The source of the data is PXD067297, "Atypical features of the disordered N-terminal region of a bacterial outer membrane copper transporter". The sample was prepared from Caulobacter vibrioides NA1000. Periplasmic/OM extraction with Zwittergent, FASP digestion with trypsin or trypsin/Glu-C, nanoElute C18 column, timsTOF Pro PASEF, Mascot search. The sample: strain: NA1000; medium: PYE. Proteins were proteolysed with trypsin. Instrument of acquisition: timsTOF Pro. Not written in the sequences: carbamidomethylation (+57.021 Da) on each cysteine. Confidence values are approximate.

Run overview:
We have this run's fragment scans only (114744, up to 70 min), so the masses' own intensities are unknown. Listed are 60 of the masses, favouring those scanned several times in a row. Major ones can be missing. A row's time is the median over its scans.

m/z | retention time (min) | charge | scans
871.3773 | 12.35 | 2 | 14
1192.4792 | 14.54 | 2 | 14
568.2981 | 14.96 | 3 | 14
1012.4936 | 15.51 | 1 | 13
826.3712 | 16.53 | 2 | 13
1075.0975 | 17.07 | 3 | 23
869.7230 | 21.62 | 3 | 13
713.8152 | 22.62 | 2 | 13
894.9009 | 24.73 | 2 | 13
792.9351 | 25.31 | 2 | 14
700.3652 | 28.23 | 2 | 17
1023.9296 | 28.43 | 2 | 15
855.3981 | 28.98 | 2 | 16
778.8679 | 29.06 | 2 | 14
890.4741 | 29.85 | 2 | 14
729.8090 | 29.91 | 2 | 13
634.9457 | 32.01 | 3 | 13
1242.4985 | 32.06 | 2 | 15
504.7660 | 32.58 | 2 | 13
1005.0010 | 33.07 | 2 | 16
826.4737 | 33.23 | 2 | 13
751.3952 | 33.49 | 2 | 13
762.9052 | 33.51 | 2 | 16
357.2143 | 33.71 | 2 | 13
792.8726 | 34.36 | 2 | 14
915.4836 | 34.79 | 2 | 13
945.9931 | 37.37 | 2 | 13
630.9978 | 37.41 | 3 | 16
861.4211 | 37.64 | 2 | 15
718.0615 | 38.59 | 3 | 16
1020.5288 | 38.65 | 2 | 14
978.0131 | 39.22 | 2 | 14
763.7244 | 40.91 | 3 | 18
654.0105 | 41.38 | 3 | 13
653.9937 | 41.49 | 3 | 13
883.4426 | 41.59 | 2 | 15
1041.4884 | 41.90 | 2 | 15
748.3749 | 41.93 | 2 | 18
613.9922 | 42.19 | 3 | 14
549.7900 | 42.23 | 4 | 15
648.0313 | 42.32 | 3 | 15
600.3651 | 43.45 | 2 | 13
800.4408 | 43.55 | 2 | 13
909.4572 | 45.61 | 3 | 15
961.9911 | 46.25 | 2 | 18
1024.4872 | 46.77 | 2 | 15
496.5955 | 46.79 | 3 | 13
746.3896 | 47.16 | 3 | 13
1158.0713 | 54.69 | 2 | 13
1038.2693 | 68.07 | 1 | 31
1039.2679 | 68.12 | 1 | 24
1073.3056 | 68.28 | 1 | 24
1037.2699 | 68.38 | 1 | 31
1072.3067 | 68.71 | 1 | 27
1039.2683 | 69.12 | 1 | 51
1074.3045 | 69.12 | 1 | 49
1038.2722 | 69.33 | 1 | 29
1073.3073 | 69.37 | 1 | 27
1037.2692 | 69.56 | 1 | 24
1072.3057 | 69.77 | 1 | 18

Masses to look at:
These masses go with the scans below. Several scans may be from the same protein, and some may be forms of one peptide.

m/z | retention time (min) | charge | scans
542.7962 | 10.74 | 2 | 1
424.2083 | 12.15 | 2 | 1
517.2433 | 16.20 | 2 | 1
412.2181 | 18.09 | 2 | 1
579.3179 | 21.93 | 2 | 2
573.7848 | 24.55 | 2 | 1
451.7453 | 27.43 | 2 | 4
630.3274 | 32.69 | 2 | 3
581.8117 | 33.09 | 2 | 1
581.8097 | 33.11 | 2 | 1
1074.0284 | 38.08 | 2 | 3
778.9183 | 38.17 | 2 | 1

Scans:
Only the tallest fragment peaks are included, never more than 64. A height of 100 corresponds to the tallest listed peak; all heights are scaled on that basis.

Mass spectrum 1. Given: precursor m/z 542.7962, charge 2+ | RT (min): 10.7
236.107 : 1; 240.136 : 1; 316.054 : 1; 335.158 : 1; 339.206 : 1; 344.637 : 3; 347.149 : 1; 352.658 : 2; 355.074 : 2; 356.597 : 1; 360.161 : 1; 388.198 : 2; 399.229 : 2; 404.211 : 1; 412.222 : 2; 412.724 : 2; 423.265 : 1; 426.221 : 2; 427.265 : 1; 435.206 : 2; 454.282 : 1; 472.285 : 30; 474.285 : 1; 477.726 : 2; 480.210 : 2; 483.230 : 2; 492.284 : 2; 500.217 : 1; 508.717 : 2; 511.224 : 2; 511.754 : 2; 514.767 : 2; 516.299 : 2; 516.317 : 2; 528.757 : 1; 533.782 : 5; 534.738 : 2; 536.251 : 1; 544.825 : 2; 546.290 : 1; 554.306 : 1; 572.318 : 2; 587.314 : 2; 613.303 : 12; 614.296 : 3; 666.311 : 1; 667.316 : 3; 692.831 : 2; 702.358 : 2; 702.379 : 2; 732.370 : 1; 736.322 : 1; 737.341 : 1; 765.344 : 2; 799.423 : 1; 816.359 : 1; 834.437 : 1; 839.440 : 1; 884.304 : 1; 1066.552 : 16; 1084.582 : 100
Interpreted peaks: y(4) at 472.29, y(5) +D at 587.31, b(6) at 613.30, y(4)-H2O at 454.28, prec-H2O^2+ at 533.78, prec at 1084.58
Sequence: QAAARDPSLR
Estimated probability: 60%
From: Two-component receiver protein CpdR (cpdR, A0A0H3C5J9), if the peptide is right

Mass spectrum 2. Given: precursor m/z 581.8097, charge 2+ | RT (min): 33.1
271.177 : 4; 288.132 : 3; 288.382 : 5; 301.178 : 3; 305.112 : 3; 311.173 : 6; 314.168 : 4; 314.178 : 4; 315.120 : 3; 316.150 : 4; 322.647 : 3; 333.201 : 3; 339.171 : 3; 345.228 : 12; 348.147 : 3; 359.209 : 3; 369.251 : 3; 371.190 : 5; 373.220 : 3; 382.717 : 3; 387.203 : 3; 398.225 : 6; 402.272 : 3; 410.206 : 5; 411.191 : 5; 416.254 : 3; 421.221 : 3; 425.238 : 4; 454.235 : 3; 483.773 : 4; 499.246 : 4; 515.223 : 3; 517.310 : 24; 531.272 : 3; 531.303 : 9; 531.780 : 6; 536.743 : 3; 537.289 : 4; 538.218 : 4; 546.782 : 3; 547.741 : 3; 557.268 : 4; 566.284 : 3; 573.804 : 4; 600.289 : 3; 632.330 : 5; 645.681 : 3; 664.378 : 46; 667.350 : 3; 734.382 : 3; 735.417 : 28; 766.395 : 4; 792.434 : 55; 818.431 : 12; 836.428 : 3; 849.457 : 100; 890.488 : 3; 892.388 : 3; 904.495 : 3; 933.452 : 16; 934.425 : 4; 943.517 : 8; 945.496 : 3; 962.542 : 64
Interpreted peaks: y(3) +VAR at 345.23, y(5) +AT at 517.31, y(6) +F at 664.38, y(7) +A at 735.42, y(8) +G at 792.43, y(9) +G at 849.46, y(9)^2+ at 425.24, y(10) +L at 962.54, b(3) +AEL at 314.17, b(4) +G at 371.19, b(6) +GA at 499.25, y(7)-H2O^2+ at 359.21, y(11)-H2O^2+ at 537.29, b(5)-H2O at 410.21
Sequence: AELGGAFATVAR
Estimated probability: 90%
From: DUF1491 domain-containing protein (CCNA_01118, A0A0H3C766)

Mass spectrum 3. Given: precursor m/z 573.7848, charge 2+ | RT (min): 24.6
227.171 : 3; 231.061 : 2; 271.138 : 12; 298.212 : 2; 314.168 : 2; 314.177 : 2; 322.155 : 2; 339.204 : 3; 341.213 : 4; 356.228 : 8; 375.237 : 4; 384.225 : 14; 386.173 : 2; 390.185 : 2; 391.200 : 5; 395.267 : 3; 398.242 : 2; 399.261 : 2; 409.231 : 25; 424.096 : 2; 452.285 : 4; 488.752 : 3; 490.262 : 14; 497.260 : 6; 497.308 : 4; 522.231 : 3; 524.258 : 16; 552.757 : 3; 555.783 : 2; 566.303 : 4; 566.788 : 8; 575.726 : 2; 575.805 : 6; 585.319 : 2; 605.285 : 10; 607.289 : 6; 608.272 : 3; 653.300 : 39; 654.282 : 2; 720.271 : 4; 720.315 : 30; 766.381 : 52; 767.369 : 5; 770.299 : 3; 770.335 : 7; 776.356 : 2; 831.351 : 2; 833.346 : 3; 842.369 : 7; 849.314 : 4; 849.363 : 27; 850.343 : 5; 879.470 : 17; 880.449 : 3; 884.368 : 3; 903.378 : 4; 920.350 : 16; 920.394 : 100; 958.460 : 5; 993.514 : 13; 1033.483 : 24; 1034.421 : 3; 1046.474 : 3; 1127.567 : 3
Interpreted peaks: y(3) +SLR at 375.24, y(4) +D at 490.26, y(5) +D at 605.29, y(6) +D at 720.32, y(7) +E at 849.36, y(8) +A at 920.39, y(9) +L at 1033.48, b(2) +LL at 227.17, b(3) +A at 298.21, y(7)-H2O at 831.35, y(8)-NH3 at 903.38
Sequence: LLAEDDDSLR
Estimated probability: 99%
From: Two-component receiver protein CpdR (cpdR, A0A0H3C5J9)

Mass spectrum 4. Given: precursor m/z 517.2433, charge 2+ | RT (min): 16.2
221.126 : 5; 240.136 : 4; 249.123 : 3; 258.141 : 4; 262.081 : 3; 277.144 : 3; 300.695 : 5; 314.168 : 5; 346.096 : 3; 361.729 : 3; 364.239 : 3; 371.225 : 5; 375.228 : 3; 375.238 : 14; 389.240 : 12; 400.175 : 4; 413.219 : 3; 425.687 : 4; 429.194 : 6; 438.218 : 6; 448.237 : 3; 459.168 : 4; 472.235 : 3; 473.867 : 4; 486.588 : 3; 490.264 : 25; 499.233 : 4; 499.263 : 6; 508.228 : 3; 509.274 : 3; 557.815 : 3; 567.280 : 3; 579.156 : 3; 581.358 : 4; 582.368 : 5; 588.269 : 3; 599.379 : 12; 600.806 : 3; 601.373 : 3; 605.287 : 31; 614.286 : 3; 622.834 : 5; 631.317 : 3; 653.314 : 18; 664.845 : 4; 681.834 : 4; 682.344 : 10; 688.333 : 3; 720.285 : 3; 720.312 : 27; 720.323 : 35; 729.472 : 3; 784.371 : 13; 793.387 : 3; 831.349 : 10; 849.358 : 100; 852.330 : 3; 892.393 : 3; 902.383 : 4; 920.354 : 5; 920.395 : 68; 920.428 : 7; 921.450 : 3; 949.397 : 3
Against scan 3, this peptide measures about 113.08 Da lighter. Recurring here: that scan's y(3), y(4), y(5), y(6), y(7) and y(8).
Interpreted peaks: y(3) +SLR at 375.24, y(4) +D at 490.26, y(5) +D at 605.29, y(6) +D at 720.31, y(7) +E at 849.36, y(8) +A at 920.40, b(3) +LAE at 314.17, b(4) +D at 429.19, y(5)-NH3 at 588.27, y(7)-H2O at 831.35, y(8)-H2O at 902.38
Sequence: LAEDDDSLR
Estimated probability: 99%
From: Two-component receiver protein CpdR (cpdR, A0A0H3C5J9)

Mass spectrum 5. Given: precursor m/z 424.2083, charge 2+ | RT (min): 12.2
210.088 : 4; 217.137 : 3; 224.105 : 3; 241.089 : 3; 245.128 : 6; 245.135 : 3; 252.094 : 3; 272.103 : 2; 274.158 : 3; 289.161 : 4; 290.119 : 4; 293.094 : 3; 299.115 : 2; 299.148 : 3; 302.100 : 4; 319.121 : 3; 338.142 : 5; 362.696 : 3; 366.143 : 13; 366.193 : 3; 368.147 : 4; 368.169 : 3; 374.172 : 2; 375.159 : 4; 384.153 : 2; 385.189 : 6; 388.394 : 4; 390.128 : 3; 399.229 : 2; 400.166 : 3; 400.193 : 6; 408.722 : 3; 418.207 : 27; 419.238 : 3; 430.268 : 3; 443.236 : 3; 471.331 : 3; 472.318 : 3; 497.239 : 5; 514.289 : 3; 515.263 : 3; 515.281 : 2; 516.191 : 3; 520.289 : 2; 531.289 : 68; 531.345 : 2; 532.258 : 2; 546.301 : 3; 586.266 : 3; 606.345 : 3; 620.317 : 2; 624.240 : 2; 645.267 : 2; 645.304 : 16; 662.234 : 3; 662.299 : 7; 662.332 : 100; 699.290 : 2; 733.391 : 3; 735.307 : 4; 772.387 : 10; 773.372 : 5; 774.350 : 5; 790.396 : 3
Interpreted peaks: y(2) +NR at 289.16, y(3) +E at 418.21, y(4) +L at 531.29, y(5) +M at 662.33, y(6) +Q at 790.40, y(3)-H2O at 400.19, y(5)-NH3 at 645.30, y(6)-H2O at 772.39, y(6)-NH3 at 773.37, b(3)-H2O at 299.12
Sequence: GQMLENR
Estimated probability: 99%
From: ABC transporter permease protein (CCNA_02750, A0A0H3CBD2)

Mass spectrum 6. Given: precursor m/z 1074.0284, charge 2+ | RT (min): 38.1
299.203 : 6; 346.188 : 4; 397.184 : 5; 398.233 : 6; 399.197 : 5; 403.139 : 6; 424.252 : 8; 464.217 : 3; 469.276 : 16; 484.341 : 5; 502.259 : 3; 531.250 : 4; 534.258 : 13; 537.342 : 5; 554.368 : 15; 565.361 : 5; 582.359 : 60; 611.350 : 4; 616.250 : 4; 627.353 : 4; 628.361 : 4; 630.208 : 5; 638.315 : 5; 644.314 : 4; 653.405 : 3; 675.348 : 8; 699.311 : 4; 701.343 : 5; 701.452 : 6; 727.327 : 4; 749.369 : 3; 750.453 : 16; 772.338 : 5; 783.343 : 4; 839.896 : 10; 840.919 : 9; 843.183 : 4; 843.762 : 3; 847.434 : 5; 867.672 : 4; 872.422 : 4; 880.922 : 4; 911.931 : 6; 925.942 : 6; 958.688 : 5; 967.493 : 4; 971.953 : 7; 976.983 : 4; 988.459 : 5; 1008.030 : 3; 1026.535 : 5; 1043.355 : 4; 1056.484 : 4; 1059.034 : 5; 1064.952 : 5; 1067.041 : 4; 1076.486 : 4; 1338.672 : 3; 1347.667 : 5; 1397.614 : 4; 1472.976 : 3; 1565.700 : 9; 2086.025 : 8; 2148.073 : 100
Interpreted peaks: none
Sequence: none found

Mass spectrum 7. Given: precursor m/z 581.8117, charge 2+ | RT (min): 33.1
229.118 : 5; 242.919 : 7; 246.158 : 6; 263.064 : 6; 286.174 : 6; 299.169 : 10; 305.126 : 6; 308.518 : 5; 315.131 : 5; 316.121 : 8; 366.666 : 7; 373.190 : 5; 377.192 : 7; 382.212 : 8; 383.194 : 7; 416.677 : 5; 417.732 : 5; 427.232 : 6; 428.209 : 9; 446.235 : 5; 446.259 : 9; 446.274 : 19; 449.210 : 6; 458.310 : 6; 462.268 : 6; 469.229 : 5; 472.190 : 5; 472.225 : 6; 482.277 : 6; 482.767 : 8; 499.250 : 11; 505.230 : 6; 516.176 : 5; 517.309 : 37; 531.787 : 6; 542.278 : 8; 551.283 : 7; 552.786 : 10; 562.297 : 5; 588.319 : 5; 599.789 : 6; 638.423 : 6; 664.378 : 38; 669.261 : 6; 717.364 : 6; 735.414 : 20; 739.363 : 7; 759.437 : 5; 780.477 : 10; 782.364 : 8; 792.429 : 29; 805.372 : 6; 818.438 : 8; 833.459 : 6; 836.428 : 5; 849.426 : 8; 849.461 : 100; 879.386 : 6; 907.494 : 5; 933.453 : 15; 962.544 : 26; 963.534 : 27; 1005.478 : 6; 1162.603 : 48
Same precursor as scan 2 and at about the same time. Recurring here: scan 2's b(6), y(5), y(6), y(7), y(8), y(9) and y(10).
Interpreted peaks: y(2) +AR at 246.16, y(4) +TV at 446.27, y(5) +A at 517.31, y(6) +F at 664.38, y(7) +A at 735.41, y(8) +G at 792.43, y(9) +G at 849.46, y(10) +L at 962.54, b(5) at 428.21, b(6) +A at 499.25, b(8) +FA at 717.36, a(3) at 286.17, internal-LGGA at 299.17
Sequence: AELGGAFATVAR
Estimated probability: 99%
From: DUF1491 domain-containing protein (CCNA_01118, A0A0H3C766)

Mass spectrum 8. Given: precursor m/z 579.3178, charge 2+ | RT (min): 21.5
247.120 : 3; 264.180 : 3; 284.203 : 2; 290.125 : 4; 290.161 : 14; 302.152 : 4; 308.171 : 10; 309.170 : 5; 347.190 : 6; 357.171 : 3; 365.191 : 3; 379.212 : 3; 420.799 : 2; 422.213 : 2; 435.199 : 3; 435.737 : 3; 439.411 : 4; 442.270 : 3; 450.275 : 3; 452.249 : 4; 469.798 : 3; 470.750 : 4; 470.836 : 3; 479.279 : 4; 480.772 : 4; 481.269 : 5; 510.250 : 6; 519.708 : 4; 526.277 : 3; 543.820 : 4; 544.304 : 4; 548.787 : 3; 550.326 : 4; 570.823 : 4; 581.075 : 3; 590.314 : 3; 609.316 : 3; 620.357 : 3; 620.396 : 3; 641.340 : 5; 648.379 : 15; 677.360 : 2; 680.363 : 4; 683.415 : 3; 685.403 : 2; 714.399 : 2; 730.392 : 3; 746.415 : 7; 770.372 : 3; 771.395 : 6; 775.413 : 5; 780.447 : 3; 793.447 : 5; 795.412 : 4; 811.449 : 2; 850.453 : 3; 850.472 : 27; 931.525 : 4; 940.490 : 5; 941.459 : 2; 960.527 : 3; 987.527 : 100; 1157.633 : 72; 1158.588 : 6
Interpreted peaks: y(3) +EAK at 347.19, y(4) +Y at 510.25, y(5) +V at 609.32, y(6) +A at 680.36, y(7) +L at 793.45, y(8) +G at 850.47, y(9) +H at 987.53, b(3) +AVH at 308.17, b(4) +G at 365.19, b(7) +LAV at 648.38, b(8) +Y at 811.45, b(9) +E at 940.49, b(9)^2+ at 470.75, b(3)-H2O at 290.16, prec at 1157.63, internal-HGLA at 379.21
Sequence: AVHGLAVYEAK
Estimated probability: 99%
From: CopY/TcrY-family transcriptional regulator (CCNA_03252, A0A0H3CCU4)

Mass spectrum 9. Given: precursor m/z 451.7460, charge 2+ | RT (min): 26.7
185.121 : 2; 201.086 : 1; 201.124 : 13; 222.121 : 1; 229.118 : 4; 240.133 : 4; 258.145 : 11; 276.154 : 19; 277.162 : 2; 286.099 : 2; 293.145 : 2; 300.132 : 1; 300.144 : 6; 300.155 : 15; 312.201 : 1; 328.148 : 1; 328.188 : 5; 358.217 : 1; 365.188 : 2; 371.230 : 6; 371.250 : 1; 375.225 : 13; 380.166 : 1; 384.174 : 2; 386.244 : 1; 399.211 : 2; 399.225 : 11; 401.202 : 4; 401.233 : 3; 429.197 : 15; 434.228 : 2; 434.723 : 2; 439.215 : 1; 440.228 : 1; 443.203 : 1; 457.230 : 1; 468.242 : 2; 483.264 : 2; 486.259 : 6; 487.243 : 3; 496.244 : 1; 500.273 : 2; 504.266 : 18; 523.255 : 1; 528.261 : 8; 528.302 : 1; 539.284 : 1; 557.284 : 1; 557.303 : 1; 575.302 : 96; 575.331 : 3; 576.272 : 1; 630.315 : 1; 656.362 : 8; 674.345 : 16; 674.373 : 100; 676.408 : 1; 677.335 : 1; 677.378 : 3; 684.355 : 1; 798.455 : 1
Interpreted peaks: y(2) +EK at 276.15, y(3) +V at 375.23, y(4) +E at 504.27, y(5) +A at 575.30, y(6) +V at 674.37, b(2) +DL at 229.12, b(3) +V at 328.19, b(4) +A at 399.23, b(5) +E at 528.26, y(2)-H2O at 258.15, y(4)-H2O at 486.26, y(4)-NH3 at 487.24, y(5)-H2O at 557.28, y(6)-H2O at 656.36, a(2) at 201.12, a(4) at 371.23, a(5) at 500.27, internal-AE at 201.09, internal-VAE at 300.16, internal-AEVE at 429.20
Sequence: DLVAEVEK
Estimated probability: 99%
From: Two-component receiver protein CpdR (cpdR, A0A0H3C5J9)

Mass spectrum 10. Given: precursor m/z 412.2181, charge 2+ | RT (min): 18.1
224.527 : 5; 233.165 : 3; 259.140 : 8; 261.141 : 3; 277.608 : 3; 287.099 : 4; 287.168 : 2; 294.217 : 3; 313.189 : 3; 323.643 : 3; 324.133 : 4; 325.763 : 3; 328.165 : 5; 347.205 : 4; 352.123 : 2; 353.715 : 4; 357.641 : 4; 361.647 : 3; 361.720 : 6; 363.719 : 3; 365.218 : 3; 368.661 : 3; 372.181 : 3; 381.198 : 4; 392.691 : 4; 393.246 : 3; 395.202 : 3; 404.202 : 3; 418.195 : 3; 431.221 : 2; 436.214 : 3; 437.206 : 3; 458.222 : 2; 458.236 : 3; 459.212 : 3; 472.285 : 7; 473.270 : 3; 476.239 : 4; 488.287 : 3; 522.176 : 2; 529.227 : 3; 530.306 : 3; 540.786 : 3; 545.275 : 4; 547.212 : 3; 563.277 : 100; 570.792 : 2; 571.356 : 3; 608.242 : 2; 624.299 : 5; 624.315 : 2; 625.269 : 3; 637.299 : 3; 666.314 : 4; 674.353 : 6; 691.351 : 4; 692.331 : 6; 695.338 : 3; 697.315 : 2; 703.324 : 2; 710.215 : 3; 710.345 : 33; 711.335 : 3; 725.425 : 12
Interpreted peaks: y(3) +ATR at 347.21, y(4) +E at 476.24, y(5) +S at 563.28, y(6) +F at 710.35, y(2)-NH3 at 259.14, y(4)-H2O at 458.24, y(4)-NH3 at 459.21, y(5)-H2O at 545.28, y(6)-H2O at 692.33, a(2) at 233.17
Sequence: LFSEATR
Estimated probability: 98%
From: DUF1491 domain-containing protein (CCNA_01118, A0A0H3C766)

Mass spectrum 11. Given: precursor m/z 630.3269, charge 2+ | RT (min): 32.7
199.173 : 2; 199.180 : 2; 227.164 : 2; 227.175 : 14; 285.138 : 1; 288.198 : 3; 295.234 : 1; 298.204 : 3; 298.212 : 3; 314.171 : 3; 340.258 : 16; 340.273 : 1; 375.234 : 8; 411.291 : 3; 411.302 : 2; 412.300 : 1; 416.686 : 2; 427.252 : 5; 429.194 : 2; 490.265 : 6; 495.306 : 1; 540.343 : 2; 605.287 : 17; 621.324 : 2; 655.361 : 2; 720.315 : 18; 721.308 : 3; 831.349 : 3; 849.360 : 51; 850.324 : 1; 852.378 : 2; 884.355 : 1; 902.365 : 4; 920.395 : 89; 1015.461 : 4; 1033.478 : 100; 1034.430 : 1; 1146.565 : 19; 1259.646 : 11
Compared with scan 3, this peptide measures about 113.08 Da heavier. Recurring here: that scan's b(2), y(3), y(4), y(5), y(6), y(7), y(8) and y(9). Moved by the same mass: scan 3's b(3) to 411.29 (b(4) here).
Interpreted peaks: y(2) +LR at 288.20, y(3) +S at 375.23, y(4) +D at 490.27, y(5) +D at 605.29, y(6) +D at 720.32, y(7) +E at 849.36, y(8) +A at 920.40, y(9) +L at 1033.48, y(10) +L at 1146.57, b(2) +IL at 227.18, b(3) +L at 340.26, b(4) +A at 411.29, b(5) +E at 540.34, b(6) +D at 655.36, y(7)-H2O at 831.35, y(9)-H2O at 1015.46, a(2) at 199.18, prec-H2O^2+ at 621.32, prec at 1259.65, internal-LLA at 298.21, internal-LAE at 314.17, internal-LLAE at 427.25, internal-LAED at 429.19
Sequence: ILLAEDDDSLR
Estimated probability: 99%
From: Two-component receiver protein CpdR (cpdR, A0A0H3C5J9)

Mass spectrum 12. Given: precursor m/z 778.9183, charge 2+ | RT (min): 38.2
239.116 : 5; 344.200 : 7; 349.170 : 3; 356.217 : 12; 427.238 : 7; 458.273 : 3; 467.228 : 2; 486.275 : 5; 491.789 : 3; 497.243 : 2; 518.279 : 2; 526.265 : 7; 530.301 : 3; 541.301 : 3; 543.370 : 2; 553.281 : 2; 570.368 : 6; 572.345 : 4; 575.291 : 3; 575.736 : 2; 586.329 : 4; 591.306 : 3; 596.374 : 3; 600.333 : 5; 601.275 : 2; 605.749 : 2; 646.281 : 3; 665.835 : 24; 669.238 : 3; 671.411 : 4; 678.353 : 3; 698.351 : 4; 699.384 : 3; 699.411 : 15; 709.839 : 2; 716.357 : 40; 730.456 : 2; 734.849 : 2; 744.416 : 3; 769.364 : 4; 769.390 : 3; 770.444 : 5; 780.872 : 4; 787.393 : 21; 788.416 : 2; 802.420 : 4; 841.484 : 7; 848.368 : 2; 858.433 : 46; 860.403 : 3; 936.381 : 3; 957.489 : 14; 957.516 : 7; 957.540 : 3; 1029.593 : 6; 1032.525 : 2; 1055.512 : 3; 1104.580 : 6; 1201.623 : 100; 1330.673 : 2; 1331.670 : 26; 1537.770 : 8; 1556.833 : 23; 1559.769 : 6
Interpreted peaks: y(3) +SDK at 349.17, y(7) at 716.36, y(8) +A at 787.39, y(9) +A at 858.43, y(10) +V at 957.49, y(11) +F at 1104.58, y(12) +P at 1201.62, y(13) +E at 1330.67, y(13)^2+ at 665.84, b(3) +LIE at 356.22, b(5) +PF at 600.33, b(6) +V at 699.41, b(7) +A at 770.44, b(8) +A at 841.48, y(7)-H2O at 698.35, y(8)-H2O at 769.39, a(5) at 572.35, a(6) at 671.41, prec at 1556.83
Sequence: LIEPFVAAPAQASDK
Estimated probability: 99%
From: TetR-family transcriptional regulator (CCNA_01608, A0A0H3C8I5)

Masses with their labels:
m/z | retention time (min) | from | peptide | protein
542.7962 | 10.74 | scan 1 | QAAARDPSLR (uncertain) | cpdR, if the peptide is right
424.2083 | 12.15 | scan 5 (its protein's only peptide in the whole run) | GQMLENR | ABC transporter permease protein (A0A0H3CBD2) (rests on one peptide)
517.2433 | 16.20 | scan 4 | LAEDDDSLR | cpdR
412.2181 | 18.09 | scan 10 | LFSEATR | DUF1491 domain-containing protein (A0A0H3C766)
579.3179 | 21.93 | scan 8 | AVHGLAVYEAK | CopY/TcrY-family transcriptional regulator (A0A0H3CCU4)
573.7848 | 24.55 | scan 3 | LLAEDDDSLR | cpdR
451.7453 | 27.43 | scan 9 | DLVAEVEK | cpdR
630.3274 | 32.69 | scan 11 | ILLAEDDDSLR | cpdR
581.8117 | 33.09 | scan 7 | AELGGAFATVAR | DUF1491 domain-containing protein (A0A0H3C766)
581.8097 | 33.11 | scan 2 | AELGGAFATVAR | DUF1491 domain-containing protein (A0A0H3C766)
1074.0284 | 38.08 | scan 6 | unknown | -
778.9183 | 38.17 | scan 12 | LIEPFVAAPAQASDK | TetR-family transcriptional regulator (A0A0H3C8I5)

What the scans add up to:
- Scans 2, 7 and 10: 2 peptides of DUF1491 domain-containing protein (CCNA_01118, A0A0H3C766). These scans cover residues 16-27 and 50-56 of its 109 residues.
- Scans 3, 4, 9 and 11: 4 peptides of Two-component receiver protein CpdR (cpdR, A0A0H3C5J9). These scans cover residues 4-14 and 107-114 of its 118 residues. Scan 1 may belong here too.